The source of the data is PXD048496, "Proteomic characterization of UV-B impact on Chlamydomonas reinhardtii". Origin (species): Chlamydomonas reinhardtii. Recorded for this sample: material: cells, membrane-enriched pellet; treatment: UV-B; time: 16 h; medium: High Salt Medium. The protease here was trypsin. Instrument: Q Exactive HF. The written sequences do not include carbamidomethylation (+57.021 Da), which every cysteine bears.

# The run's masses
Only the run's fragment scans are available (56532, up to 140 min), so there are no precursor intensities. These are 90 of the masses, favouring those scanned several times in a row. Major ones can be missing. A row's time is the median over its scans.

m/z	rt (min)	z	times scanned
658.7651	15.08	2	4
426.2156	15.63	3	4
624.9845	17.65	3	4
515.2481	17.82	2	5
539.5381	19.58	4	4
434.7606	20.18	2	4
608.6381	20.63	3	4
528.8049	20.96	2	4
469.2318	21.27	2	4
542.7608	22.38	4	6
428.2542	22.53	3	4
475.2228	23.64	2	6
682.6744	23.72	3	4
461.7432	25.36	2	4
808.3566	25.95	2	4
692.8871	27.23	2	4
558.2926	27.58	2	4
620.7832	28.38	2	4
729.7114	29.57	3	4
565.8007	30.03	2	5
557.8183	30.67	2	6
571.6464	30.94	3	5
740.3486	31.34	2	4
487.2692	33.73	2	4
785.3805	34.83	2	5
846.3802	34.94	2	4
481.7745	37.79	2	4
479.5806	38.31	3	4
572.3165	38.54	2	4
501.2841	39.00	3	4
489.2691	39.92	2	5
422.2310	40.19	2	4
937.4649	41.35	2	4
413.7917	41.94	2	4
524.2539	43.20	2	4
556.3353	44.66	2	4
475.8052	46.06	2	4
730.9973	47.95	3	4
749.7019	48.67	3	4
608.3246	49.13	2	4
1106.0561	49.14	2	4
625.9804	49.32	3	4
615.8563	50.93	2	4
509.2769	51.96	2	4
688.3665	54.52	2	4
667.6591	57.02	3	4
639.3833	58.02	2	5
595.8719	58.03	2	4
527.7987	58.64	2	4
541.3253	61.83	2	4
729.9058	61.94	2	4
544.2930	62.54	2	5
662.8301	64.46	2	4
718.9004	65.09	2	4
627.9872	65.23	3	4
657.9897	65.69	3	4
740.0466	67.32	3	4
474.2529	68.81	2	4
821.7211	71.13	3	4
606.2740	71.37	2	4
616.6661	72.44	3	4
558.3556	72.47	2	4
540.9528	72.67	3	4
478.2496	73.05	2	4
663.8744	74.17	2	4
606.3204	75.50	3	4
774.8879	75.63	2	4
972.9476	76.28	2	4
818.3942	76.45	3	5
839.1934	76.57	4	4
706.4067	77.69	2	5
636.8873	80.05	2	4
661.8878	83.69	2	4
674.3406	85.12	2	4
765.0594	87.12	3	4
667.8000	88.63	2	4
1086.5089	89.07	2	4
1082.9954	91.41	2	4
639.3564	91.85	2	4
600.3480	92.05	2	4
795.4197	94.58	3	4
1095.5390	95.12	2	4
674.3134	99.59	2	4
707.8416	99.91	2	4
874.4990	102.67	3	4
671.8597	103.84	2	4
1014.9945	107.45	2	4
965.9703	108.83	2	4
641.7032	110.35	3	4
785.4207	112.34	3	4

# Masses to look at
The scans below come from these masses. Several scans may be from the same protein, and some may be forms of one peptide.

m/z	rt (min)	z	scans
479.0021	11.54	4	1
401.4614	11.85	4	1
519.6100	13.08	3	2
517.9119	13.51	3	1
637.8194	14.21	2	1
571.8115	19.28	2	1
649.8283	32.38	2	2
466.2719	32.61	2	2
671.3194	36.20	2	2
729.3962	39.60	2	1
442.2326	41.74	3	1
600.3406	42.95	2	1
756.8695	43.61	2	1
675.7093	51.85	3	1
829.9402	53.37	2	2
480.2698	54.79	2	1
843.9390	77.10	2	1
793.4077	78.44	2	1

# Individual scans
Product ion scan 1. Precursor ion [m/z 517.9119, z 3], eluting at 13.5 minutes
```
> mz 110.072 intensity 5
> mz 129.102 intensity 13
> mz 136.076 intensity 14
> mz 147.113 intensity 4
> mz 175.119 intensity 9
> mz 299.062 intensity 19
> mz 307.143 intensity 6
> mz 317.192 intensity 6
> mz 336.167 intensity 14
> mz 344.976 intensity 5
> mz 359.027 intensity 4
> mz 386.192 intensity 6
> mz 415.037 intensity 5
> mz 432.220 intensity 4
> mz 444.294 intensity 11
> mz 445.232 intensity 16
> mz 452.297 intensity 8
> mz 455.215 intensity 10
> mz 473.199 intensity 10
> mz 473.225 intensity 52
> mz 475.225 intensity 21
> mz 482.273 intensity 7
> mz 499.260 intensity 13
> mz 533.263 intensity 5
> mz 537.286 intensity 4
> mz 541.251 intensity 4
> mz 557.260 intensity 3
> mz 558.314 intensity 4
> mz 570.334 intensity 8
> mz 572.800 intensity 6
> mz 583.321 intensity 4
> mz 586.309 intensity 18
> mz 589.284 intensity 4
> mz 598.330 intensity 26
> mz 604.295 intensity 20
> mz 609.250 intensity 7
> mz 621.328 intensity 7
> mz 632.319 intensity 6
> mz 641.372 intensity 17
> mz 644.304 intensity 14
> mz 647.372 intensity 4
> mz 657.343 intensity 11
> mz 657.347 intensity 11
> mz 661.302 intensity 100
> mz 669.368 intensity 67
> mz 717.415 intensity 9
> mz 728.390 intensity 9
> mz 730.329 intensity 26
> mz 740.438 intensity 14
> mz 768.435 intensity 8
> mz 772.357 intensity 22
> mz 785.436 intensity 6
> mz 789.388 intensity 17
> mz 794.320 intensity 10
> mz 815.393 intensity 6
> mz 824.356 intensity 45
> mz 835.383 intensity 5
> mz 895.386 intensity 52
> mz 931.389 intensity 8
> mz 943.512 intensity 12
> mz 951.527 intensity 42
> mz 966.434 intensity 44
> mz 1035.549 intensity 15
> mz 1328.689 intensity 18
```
ID: [Formyl]-HAVHIAAYGEGNER - 0.80
Protein: Glutamine synthetase cytosolic isozyme (GLN1, Q42688), if the peptide is right
Peak annotations: 661.302 y6, 895.386 y8, 473.225 b4, 824.356 y7, 966.434 y9, 475.225 y4, 586.309 b5, 445.232 a4, 336.167 b3, 136.076 imm(Y), 657.347 b6, 455.215 b4-H2O, 175.119 y1, 728.390 b7, 110.072 imm(H), 558.314 a5

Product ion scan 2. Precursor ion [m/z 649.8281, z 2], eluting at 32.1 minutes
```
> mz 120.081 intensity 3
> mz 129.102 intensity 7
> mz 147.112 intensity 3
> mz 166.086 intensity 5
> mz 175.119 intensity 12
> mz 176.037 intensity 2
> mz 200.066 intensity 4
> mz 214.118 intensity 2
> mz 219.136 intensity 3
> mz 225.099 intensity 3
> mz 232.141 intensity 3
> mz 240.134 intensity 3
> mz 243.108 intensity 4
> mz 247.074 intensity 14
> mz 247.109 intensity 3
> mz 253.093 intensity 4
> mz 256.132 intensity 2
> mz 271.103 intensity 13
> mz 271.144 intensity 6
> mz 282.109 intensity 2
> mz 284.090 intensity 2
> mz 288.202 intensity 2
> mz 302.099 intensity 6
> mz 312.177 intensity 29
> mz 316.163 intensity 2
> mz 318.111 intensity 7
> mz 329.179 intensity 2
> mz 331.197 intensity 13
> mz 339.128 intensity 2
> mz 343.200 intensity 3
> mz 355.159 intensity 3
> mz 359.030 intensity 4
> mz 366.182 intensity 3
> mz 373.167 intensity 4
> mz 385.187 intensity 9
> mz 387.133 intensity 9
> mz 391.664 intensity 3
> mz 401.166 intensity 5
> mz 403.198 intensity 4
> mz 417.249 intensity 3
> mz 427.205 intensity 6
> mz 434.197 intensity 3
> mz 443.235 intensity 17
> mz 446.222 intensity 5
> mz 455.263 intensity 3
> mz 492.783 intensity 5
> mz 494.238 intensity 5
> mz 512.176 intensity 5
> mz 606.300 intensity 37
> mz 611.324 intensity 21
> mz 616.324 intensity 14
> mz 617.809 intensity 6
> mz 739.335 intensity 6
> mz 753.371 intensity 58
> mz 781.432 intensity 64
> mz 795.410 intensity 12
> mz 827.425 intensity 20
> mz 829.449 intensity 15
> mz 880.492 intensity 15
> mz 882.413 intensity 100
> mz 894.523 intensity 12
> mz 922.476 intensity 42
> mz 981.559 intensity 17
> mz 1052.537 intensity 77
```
ID: [Formyl]-M[Oxidation]AASLGIAIDHR - 0.85
Protein: 60S ribosomal protein L13 (CHLRE_14g630100v5, A8IUV7)
Peak annotations: 781.432 y7, 312.177 y2, 611.324 y5, 247.074 b2, 175.119 y1, 894.523 y8, 387.133 b4-H2O, 318.111 b3, 427.205 y3, 343.200 AASL internal, 176.037 b1, 329.179 ASLG internal

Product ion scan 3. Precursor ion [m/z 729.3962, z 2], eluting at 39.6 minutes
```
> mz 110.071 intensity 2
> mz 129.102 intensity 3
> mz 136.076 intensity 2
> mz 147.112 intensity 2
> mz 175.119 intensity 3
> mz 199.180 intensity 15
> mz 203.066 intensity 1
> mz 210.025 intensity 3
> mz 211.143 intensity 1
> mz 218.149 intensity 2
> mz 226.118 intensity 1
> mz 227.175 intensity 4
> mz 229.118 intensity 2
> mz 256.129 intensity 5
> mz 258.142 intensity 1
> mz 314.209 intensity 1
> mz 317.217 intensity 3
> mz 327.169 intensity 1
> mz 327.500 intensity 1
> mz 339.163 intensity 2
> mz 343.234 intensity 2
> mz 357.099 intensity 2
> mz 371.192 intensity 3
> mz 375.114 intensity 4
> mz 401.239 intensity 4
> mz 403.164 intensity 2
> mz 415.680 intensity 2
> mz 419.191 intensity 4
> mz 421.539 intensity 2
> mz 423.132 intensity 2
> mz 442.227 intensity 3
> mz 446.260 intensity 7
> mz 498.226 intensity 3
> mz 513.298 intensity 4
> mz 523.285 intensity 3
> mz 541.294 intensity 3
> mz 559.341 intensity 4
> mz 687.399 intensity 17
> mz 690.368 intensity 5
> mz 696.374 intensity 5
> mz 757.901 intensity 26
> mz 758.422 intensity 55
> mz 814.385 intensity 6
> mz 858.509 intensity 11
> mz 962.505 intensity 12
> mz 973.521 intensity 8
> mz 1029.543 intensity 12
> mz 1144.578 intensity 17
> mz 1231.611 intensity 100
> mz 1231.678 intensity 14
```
ID: LISDGDVAGAIEVAK - 0.99
Protein: Fructose-1,6-bisphosphatase class II (A0A499Q5H8)
Peak annotations: 1231.611 y13, 687.399 y7, 1144.578 y12, 199.180 a2, 1029.543 y11, 446.260 y4, 227.175 b2, 375.114 SDGD internal, 559.341 y5, 129.102 y1-H2O, 371.192 GAIE internal, 317.217 y3, 147.112 y1, 229.118 EV internal, 218.149 y2, 314.209 b3, 203.066 SD internal

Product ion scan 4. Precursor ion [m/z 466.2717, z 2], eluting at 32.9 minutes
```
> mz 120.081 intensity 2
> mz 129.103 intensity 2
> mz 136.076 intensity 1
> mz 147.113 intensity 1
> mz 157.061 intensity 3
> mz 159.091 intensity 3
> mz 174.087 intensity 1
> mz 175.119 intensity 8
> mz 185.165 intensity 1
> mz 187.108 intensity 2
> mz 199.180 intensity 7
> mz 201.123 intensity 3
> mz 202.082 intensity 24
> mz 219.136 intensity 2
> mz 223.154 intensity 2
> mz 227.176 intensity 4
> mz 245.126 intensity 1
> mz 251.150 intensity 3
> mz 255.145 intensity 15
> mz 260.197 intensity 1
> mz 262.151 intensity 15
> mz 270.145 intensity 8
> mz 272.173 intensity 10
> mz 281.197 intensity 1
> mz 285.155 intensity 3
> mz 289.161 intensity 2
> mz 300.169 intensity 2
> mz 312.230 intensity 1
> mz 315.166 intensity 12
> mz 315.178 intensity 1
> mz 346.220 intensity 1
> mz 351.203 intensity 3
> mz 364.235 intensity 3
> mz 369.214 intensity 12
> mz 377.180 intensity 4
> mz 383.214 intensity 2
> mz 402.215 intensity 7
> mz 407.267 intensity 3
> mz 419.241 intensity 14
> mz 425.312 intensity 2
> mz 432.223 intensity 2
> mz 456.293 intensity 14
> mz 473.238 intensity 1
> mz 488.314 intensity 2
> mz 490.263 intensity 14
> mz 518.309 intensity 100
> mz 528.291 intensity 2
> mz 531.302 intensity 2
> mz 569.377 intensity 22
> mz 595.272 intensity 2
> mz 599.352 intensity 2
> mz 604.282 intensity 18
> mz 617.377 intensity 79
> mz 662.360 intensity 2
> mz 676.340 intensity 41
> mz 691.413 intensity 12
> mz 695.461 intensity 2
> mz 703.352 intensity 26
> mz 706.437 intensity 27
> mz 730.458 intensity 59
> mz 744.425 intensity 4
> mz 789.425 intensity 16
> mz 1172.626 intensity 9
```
ID: SNLVVFPR - 0.99
Protein: 60S ribosomal protein L13 (CHLRE_14g630100v5, A8IUV7)
Peak annotations: 518.309 y4, 617.377 y5, 730.458 y6, 202.082 b2, 255.145 y2-NH3, 419.241 y3, 315.166 b3, 272.173 y2, 175.119 y1, 402.215 y3-NH3, 120.081 imm(F), 312.230 LVV internal, 174.087 a2, 245.126 FP internal

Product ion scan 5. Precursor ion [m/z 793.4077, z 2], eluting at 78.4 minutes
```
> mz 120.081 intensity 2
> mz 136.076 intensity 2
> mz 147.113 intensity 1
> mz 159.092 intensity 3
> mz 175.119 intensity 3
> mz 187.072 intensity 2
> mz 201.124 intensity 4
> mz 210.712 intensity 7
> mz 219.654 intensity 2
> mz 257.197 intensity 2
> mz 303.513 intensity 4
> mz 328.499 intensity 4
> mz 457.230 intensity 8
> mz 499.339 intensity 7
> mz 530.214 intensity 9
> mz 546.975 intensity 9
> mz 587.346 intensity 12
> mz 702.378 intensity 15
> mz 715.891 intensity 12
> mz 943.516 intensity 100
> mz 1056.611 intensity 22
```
ID: LDADDLGAIDEVLAR - 0.90
Protein: NADP-dependent oxidoreductase domain-containing protein (CHLRE_16g684750v5, A0A2K3CUT8)
Peak annotations: 943.516 y9, 1056.611 y10, 702.378 y6, 587.346 y5, 530.214 b5, 457.230 IDEV internal, 201.124 a2, 175.119 y1, 187.072 DA internal

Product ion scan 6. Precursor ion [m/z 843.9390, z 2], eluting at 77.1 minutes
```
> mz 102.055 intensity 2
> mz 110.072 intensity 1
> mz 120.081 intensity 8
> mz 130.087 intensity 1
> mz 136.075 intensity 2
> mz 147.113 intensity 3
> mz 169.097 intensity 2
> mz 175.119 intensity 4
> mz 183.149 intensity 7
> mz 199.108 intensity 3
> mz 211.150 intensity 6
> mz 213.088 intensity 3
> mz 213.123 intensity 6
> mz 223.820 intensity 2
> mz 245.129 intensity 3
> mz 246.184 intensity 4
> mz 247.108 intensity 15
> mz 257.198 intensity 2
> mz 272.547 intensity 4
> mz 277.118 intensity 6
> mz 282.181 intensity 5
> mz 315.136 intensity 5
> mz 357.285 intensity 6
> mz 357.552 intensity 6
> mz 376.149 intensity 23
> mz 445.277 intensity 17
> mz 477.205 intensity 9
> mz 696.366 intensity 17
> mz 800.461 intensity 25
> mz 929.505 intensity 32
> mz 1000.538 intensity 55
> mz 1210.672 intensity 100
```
ID: [Formyl]-AFETPLAEANAVAQVK - 0.85
Protein: 60S ribosomal protein L13 (CHLRE_14g630100v5, A8IUV7)
Peak annotations: 1210.672 y12, 1000.538 y10, 929.505 y9, 800.461 y8, 376.149 b3, 445.277 y4, 247.108 b2, 477.205 b4, 120.081 imm(F), 277.118 FE internal, 282.181 PLA internal, 246.184 y2, 199.108 TP internal, 147.113 y1, 102.055 imm(E), 130.087 y1-NH3

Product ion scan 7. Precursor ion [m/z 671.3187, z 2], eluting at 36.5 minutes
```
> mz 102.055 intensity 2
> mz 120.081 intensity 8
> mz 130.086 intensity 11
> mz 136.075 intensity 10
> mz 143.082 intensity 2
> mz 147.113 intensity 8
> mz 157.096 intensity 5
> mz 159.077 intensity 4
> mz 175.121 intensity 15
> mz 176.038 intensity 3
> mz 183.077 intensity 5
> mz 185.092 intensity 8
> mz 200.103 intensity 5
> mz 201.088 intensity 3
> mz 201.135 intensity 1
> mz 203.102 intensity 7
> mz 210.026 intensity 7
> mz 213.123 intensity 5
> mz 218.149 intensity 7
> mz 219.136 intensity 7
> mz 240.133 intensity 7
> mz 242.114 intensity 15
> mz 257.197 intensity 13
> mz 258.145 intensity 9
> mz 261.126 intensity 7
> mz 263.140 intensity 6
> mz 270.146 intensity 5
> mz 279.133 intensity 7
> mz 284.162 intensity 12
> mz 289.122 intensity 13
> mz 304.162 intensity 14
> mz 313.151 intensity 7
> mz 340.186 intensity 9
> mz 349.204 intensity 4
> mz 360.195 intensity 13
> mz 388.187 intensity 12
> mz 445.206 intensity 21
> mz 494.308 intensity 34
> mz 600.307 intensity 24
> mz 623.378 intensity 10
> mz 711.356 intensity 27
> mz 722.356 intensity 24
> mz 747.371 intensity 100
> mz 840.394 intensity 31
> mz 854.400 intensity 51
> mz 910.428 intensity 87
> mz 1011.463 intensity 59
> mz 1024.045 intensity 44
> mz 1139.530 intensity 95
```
ID: unknown

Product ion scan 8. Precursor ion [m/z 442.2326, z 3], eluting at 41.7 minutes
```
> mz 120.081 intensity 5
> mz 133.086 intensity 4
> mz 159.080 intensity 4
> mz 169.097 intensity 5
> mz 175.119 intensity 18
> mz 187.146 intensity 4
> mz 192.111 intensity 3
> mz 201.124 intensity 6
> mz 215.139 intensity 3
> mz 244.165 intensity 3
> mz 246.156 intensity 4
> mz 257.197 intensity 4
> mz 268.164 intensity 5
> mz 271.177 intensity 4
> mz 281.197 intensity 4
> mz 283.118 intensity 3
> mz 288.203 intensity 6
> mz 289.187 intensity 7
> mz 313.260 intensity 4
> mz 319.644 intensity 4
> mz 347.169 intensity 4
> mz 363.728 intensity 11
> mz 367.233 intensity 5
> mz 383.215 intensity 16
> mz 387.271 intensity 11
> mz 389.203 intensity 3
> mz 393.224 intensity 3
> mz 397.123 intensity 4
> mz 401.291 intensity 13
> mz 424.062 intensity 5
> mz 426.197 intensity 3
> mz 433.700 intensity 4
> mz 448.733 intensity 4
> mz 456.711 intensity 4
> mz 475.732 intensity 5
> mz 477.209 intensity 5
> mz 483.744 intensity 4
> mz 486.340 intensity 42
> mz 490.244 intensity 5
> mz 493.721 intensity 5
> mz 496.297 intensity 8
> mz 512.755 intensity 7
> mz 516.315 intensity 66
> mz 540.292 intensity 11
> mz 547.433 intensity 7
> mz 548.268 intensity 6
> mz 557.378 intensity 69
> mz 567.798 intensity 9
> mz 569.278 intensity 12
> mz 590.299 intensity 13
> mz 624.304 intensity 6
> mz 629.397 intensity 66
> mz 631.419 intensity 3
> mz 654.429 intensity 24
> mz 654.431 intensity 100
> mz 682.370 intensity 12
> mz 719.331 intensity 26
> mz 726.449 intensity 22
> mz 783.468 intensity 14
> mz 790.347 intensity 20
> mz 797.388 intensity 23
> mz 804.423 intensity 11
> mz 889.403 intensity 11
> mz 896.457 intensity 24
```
ID: unknown

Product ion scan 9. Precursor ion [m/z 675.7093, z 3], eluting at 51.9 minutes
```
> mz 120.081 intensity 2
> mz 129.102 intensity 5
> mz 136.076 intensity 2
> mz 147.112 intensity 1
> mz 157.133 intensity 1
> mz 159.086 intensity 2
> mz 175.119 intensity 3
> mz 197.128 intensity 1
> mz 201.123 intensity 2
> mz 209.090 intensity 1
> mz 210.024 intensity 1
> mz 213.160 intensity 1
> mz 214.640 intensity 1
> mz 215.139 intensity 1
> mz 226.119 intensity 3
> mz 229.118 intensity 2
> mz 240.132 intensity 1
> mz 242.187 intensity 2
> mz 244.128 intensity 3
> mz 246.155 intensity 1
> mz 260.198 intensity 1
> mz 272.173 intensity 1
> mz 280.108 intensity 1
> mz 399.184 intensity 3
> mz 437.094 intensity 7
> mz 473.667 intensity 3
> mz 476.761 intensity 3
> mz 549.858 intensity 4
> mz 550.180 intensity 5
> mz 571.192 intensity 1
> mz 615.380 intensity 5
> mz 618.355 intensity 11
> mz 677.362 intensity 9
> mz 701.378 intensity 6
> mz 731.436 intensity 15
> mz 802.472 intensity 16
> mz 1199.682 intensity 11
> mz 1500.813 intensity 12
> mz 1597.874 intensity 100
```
ID: ALDKPVSDVTVLMLDRPR - 0.90
Protein: Fructose-1,6-bisphosphatase class II (A0A499Q5H8)
Peak annotations: 1597.874 b15, 1500.813 y13, 1199.682 y10, 701.378 y12^2, 175.119 y1, 399.184 PVSD internal, 244.128 DK internal, 229.118 LD internal, 201.123 VT internal, 157.133 a2, 272.173 y2, 214.640 y3^2, 197.128 PV internal, 213.160 VL internal

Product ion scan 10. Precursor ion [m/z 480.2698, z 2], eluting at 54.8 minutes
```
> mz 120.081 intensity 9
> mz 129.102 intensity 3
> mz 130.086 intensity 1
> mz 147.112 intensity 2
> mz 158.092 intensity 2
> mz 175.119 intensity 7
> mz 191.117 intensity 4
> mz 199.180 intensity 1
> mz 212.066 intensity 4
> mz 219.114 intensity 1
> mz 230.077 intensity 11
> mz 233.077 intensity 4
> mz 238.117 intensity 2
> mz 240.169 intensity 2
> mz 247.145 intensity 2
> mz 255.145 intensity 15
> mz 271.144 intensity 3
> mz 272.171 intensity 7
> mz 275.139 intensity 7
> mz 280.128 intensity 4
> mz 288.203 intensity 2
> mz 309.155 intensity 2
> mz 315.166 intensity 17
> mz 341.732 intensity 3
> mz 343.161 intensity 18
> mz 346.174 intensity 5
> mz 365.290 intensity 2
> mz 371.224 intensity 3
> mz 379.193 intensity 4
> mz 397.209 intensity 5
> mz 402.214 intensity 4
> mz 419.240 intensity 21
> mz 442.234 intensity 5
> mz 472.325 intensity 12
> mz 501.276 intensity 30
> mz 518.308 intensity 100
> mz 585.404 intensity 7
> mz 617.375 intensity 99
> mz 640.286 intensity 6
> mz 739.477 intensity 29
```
Compared with scan 4, the neutral mass is about 28.00 Da heavier. Recurring here: scan 4's y1, y2, y3, y4 and y5. Shifted by that mass: that scan's b2 to 230.077, b3 to 343.161.
ID: [Formyl]-SNLVVFPR - 0.90
Protein: 60S ribosomal protein L13 (CHLRE_14g630100v5, A8IUV7)
Peak annotations: 518.308 y4, 617.375 y5, 501.276 y4-NH3, 419.240 y3, 343.161 b3, 315.166 a3, 255.145 y2-NH3, 230.077 b2, 120.081 imm(F), 272.171 y2, 175.119 y1, 402.214 y3-NH3, 212.066 b2-H2O, 158.092 y1-NH3, 247.145 VF internal

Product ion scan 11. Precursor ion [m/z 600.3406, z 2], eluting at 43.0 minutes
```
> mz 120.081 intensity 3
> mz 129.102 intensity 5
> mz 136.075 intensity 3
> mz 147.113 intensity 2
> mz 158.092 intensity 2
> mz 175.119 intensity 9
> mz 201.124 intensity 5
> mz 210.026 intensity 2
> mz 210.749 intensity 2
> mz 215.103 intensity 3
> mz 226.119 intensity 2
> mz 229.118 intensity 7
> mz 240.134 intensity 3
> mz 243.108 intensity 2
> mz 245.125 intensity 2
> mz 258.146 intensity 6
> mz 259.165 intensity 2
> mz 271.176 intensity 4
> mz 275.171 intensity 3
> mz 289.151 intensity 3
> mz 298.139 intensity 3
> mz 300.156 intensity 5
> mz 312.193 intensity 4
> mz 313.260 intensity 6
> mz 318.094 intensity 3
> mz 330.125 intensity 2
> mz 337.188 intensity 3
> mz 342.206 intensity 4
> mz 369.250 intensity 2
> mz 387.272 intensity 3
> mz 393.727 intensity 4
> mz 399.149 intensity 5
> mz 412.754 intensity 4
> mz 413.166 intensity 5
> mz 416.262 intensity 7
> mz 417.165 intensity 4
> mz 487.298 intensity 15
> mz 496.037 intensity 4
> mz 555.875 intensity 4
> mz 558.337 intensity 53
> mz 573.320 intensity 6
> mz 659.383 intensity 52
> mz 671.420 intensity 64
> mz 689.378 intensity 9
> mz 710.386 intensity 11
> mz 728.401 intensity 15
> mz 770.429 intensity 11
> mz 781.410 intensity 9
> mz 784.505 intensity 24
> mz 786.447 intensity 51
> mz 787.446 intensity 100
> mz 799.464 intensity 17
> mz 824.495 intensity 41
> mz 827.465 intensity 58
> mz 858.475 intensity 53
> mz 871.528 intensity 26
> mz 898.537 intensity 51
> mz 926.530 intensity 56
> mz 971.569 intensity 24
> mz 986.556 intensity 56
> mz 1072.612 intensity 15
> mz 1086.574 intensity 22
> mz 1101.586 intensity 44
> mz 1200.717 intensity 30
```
ID: IDLAQGLNISR - 0.99
Protein: NADP-dependent oxidoreductase domain-containing protein (CHLRE_16g684750v5, A0A2K3CUT8)
Peak annotations: 787.446 y7, 858.475 y8, 659.383 y6, 971.569 y9, 1086.574 y10, 770.429 y7-NH3, 175.119 y1, 229.118 b2, 300.156 DLA internal, 201.124 a2, 342.206 b3, 158.092 y1-NH3, 245.125 y2-NH3
Probable co-eluting peptide: VDDSLLAAGLAR (2+, m/z 600.83): 215.103 b2, 416.262 y4, 487.298 y5, 558.337 y6, 671.420 y7, 784.505 y8, 986.556 y10, 1101.586 y11

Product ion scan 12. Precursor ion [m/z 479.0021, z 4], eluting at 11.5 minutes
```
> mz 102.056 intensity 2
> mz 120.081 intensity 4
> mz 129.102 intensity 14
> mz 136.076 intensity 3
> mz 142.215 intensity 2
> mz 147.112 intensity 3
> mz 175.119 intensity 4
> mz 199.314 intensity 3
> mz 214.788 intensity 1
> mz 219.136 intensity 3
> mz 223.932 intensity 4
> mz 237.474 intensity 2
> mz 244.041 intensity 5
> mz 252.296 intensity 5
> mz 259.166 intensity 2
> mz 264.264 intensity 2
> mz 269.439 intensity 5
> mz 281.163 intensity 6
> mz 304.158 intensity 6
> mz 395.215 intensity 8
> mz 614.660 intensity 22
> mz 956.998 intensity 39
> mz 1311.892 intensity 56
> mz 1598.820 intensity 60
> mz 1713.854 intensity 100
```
ID: AKDGRPVAEAELSREER - 0.90
Protein: Uncharacterized protein (CHLRE_08g370601v5, A0A2K3DH93)
Peak annotations: 1713.854 y15, 1598.820 y14, 956.998 prec^2, 614.660 y16^3, 395.215 y6^2, 304.158 y2, 175.119 y1, 102.056 imm(E)

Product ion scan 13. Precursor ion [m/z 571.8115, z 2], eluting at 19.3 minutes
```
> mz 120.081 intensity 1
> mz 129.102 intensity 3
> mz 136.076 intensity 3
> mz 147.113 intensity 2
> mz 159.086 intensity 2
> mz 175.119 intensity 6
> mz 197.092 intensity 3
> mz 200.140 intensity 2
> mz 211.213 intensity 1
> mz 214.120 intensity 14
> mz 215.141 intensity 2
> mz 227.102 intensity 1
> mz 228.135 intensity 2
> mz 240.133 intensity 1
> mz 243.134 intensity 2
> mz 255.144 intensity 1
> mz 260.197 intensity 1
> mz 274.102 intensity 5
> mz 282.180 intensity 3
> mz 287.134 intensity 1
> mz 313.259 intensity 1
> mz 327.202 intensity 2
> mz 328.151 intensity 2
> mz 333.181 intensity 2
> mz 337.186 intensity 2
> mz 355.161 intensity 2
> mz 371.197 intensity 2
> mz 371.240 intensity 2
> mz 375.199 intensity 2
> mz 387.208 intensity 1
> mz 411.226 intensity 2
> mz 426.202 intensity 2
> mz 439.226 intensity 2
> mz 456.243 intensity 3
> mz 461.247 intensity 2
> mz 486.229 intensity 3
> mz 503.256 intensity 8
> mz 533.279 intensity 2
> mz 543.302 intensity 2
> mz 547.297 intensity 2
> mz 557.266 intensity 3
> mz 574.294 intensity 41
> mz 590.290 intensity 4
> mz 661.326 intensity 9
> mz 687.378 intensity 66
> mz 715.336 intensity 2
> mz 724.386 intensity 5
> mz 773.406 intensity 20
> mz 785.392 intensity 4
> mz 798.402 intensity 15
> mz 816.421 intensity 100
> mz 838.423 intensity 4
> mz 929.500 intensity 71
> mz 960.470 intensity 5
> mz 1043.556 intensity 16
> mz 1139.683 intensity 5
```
ID: VNIEIAQAER - 0.99
Protein: Clp R domain-containing protein (CHLRE_02g090850v5, A0A2K3E193)
Peak annotations: 816.421 y7, 929.500 y8, 687.378 y6, 574.294 y5, 1043.556 y9, 798.402 y7-H2O, 214.120 b2, 503.256 y4, 175.119 y1, 456.243 b4, 486.229 y4-NH3, 557.266 y5-NH3, 197.092 b2-NH3, 200.140 NI-CO internal, 375.199 y3, 327.202 b3, 243.134 IE internal, 228.135 NI internal, 287.134 y2-NH3

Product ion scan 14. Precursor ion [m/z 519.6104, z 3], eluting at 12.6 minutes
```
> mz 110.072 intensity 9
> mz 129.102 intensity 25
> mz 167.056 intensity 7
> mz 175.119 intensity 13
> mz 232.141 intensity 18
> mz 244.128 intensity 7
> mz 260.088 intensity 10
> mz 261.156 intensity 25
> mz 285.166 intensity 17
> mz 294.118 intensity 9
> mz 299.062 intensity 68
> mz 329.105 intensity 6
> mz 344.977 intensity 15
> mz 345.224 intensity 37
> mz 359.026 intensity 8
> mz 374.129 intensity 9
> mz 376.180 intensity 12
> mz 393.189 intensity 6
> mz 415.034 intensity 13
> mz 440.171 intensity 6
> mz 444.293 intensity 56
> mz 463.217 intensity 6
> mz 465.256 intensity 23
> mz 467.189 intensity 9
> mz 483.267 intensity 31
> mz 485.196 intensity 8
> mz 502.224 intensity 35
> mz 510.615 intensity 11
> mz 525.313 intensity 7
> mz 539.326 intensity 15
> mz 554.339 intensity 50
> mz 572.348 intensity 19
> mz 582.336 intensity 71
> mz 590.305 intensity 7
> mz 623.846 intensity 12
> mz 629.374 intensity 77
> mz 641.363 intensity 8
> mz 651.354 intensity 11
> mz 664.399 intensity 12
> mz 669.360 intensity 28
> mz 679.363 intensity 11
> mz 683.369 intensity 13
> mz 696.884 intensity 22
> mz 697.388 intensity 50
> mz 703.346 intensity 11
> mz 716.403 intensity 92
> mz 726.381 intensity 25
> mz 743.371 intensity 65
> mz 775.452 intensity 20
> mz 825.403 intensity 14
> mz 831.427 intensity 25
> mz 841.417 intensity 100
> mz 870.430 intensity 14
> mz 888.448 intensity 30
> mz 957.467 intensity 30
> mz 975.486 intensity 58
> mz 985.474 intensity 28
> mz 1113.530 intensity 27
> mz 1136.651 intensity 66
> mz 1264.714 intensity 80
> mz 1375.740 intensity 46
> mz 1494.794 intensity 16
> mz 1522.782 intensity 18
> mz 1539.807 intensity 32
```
ID: RQPTVSGDSGQVLGR - 0.99
Protein: Clp R domain-containing protein (CHLRE_02g090850v5, A0A2K3E193)
Peak annotations: 841.417 b8, 716.403 y7, 629.374 y6, 582.336 b5, 975.486 y10, 444.293 y4, 554.339 a5, 345.224 y3, 483.267 b4, 957.467 y10-H2O, 888.448 y9, 985.474 b10, 669.360 b6, 1113.530 b11, 831.427 y8, 726.381 b7, 465.256 b4-H2O, 572.348 y5, 232.141 y2, 285.166 b2, 870.430 y9-H2O, 175.119 y1, 651.354 b6-H2O, 260.088 SGD internal, 244.128 VSG internal

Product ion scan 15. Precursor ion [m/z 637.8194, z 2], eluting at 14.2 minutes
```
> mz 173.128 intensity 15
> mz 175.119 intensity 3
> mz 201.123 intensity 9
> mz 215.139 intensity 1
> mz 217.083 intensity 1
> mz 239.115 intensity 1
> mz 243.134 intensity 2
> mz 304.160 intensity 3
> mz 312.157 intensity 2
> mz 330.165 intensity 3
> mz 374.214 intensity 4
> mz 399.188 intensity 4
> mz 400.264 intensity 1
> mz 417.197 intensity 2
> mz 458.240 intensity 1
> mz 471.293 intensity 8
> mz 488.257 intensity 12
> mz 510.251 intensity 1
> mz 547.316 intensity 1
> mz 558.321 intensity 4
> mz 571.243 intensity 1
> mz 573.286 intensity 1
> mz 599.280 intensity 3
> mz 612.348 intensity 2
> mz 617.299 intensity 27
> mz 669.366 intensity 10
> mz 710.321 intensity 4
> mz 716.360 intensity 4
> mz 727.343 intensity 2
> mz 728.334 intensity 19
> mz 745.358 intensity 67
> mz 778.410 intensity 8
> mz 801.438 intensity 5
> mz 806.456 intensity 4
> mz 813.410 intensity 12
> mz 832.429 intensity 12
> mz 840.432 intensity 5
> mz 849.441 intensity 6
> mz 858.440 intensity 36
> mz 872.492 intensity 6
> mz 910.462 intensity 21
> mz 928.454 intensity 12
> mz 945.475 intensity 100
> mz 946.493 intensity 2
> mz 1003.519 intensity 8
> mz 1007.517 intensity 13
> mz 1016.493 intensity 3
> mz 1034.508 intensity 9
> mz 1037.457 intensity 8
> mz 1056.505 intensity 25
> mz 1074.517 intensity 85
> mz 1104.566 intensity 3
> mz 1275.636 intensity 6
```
ID: SLESLQENAQR - 0.99
Protein: 60S ribosomal protein L13 (CHLRE_14g630100v5, A8IUV7)
Peak annotations: 945.475 y8, 1074.517 y9, 745.358 y6, 858.440 y7, 617.299 y5, 1056.505 y9-H2O, 728.334 y6-NH3, 173.128 a2, 928.454 y8-NH3, 488.257 y4, 201.123 b2, 840.432 y7-H2O, 399.188 b4-H2O, 374.214 y3, 330.165 b3, 175.119 y1, 417.197 b4, 727.343 y6-H2O, 312.157 b3-H2O, 243.134 LE internal, 215.139 LE-CO internal, 217.083 ES internal
Probable co-eluting peptide: NGTGPAGYSPGIGK (2+, m/z 638.32): 471.293 y5, 558.321 y6, 778.410 y8, 849.441 y9, 946.493 y10, 1003.519 y11, 1104.566 y12

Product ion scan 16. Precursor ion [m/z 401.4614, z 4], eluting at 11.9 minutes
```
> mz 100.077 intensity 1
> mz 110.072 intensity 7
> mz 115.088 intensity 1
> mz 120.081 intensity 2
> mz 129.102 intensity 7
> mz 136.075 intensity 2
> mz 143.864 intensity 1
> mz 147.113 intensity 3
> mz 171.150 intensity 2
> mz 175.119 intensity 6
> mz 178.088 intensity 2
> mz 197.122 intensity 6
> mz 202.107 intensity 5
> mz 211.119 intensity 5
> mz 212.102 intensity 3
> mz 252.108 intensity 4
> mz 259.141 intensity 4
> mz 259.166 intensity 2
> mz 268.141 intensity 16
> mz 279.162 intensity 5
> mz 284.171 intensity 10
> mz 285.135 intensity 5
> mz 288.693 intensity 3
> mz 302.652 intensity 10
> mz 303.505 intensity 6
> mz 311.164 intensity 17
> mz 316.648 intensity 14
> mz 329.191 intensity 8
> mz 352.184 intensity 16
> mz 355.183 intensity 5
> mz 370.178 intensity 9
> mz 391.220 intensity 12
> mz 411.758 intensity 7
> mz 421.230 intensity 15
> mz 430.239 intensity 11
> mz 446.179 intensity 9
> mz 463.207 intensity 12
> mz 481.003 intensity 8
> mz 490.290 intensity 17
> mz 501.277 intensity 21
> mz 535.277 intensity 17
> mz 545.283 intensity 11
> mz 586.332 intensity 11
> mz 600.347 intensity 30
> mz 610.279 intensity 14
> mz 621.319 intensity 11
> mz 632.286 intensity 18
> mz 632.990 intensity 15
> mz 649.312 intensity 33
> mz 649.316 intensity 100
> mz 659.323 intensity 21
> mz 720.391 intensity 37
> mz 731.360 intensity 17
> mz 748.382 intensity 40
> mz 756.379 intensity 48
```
ID: [Formyl]-VRHNNVVPNNHFK - 0.90
Protein: 60S ribosomal protein L13 (CHLRE_14g630100v5, A8IUV7)
Peak annotations: 649.316 b5, 756.379 y6, 748.382 b6, 720.391 a6, 659.323 y5, 632.286 b5-NH3, 535.277 b4, 731.360 b6-NH3, 268.141 b4^2, 421.230 b3, 316.648 b5-NH3^2, 463.207 PNNH internal, 545.283 y4, 621.319 a5, 284.171 b2, 370.178 y6-NH3^2, 129.102 y1-H2O, 110.072 imm(H), 211.119 b3^2, 285.135 HF internal, 252.108 HN internal, 147.113 y1, 212.102 PN internal, 120.081 imm(F), 100.077 a1

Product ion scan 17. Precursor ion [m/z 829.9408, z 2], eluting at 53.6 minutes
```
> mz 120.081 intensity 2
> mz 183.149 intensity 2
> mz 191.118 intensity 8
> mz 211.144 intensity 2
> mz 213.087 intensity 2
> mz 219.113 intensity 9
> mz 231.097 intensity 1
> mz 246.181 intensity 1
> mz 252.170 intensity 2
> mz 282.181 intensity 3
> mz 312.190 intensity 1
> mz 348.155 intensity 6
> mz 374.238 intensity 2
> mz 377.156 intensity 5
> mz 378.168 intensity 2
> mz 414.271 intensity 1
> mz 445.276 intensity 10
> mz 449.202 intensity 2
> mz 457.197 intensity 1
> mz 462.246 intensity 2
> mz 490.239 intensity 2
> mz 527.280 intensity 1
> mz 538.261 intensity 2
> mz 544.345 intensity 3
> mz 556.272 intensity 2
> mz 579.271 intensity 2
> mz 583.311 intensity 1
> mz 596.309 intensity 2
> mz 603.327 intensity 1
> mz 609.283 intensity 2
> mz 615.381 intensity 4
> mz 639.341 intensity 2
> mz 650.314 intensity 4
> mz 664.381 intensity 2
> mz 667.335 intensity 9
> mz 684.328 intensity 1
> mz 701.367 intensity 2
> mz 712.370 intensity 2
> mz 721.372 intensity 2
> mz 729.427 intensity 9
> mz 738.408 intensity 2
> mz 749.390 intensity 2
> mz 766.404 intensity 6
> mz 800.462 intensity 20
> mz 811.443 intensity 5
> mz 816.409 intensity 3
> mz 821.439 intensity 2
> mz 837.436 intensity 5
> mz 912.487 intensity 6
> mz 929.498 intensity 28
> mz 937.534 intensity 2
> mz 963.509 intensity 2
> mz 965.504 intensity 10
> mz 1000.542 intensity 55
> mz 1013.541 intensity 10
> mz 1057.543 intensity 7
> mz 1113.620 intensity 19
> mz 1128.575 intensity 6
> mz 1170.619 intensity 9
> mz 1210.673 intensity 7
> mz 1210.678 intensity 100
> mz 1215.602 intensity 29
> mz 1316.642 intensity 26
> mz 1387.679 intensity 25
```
Relative to scan 6, this peptide measures about 28.00 Da lighter. Shared peaks include scan 6's y2, y4, y8, y9, y10 and y12. Shifted by that mass: scan 6's b2 to 219.113, b3 to 348.155, b4 to 449.202.
ID: AFETPLAEANAVAQVK - 0.99
Protein: 60S ribosomal protein L13 (CHLRE_14g630100v5, A8IUV7)
Peak annotations: 1210.678 y12, 1000.542 y10, 929.498 y9, 800.462 y8, 1113.620 y11, 445.276 y4, 729.427 y7, 219.113 b2, 191.118 a2, 348.155 b3, 615.381 y6, 544.345 y5, 282.181 PLA internal, 378.168 FET internal, 183.149 PL-CO internal, 712.370 b7-H2O, 449.202 b4, 211.144 PL internal, 213.087 ET-H2O internal, 374.238 y3, 120.081 imm(F), 312.190 TPL internal, 246.181 y2, 231.097 ET internal

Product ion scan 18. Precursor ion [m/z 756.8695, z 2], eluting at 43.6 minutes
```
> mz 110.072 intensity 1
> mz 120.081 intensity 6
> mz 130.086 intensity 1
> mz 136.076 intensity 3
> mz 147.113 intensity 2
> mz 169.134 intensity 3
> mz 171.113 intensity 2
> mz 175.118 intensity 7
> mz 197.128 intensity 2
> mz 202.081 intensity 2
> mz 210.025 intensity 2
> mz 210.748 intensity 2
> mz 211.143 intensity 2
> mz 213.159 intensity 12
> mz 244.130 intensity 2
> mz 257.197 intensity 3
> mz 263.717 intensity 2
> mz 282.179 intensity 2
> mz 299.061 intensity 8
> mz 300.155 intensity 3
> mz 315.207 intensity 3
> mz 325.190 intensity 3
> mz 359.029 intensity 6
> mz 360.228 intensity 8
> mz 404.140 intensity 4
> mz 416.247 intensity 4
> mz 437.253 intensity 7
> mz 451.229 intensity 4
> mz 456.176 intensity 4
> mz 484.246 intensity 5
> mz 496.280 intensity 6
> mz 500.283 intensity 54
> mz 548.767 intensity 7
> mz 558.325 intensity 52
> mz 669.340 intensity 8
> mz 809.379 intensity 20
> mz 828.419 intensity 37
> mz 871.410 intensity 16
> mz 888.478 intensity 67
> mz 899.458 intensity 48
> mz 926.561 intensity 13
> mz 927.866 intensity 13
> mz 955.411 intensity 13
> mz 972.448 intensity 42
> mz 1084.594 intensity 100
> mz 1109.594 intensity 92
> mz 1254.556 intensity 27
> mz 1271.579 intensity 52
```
ID: AGLGELYEQDYVR - 0.90
Protein: Uncharacterized protein (CHLRE_08g370601v5, A0A2K3DH93)
Peak annotations: 1271.579 y10, 972.448 y7, 1254.556 y10-NH3, 809.379 y6, 955.411 y7-NH3, 175.118 y1, 437.253 y3, 300.155 LGE internal, 136.076 imm(Y)

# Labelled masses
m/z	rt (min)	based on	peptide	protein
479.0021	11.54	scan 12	AKDGRPVAEAELSREER	Uncharacterized protein (A0A2K3DH93)
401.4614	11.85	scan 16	[Formyl]-VRHNNVVPNNHFK	60S ribosomal protein L13 (A8IUV7)
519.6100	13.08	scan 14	RQPTVSGDSGQVLGR	Clp R domain-containing protein (A0A2K3E193)
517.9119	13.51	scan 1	[Formyl]-HAVHIAAYGEGNER (uncertain)	GLN1, if the peptide is right
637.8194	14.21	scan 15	SLESLQENAQR	60S ribosomal protein L13 (A8IUV7)
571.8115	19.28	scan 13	VNIEIAQAER	Clp R domain-containing protein (A0A2K3E193)
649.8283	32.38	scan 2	[Formyl]-M[Oxidation]AASLGIAIDHR	60S ribosomal protein L13 (A8IUV7)
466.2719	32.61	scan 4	SNLVVFPR	60S ribosomal protein L13 (A8IUV7)
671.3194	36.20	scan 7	no label	-
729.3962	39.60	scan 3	LISDGDVAGAIEVAK	Fructose-1,6-bisphosphatase class II (A0A499Q5H8)
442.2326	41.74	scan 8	no label	-
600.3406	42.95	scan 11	IDLAQGLNISR	NADP-dependent oxidoreductase domain-containing protein (A0A2K3CUT8)
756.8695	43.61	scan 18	AGLGELYEQDYVR	Uncharacterized protein (A0A2K3DH93)
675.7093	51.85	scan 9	ALDKPVSDVTVLMLDRPR	Fructose-1,6-bisphosphatase class II (A0A499Q5H8)
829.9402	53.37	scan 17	AFETPLAEANAVAQVK	60S ribosomal protein L13 (A8IUV7)
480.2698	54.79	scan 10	[Formyl]-SNLVVFPR	60S ribosomal protein L13 (A8IUV7)
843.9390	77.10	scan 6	[Formyl]-AFETPLAEANAVAQVK	60S ribosomal protein L13 (A8IUV7)
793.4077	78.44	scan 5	LDADDLGAIDEVLAR	NADP-dependent oxidoreductase domain-containing protein (A0A2K3CUT8)

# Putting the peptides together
- Scans 2, 4, 6, 10, 15, 16 and 17: 5 peptides of 60S ribosomal protein L13 (CHLRE_14g630100v5, A8IUV7). These scans cover residues 2-14, 89-100, 105-115, 121-128 and 135-150 of its 218 residues.
- Scans 3 and 9: 2 peptides of Fructose-1,6-bisphosphatase class II (A0A499Q5H8). These scans cover residues 228-245 and 262-276 of its 444 residues.
- Scans 5 and 11: 2 peptides of NADP-dependent oxidoreductase domain-containing protein (CHLRE_16g684750v5, A0A2K3CUT8). These scans cover residues 28-38 and 330-344 of its 361 residues.
- Scans 12 and 18: 2 peptides of Uncharacterized protein (CHLRE_08g370601v5, A0A2K3DH93). These scans cover residues 634-646 and 727-743 of its 858 residues.
- Scans 13 and 14: 2 peptides of Clp R domain-containing protein (CHLRE_02g090850v5, A0A2K3E193). These scans cover residues 168-182 and 582-591 of its 1012 residues.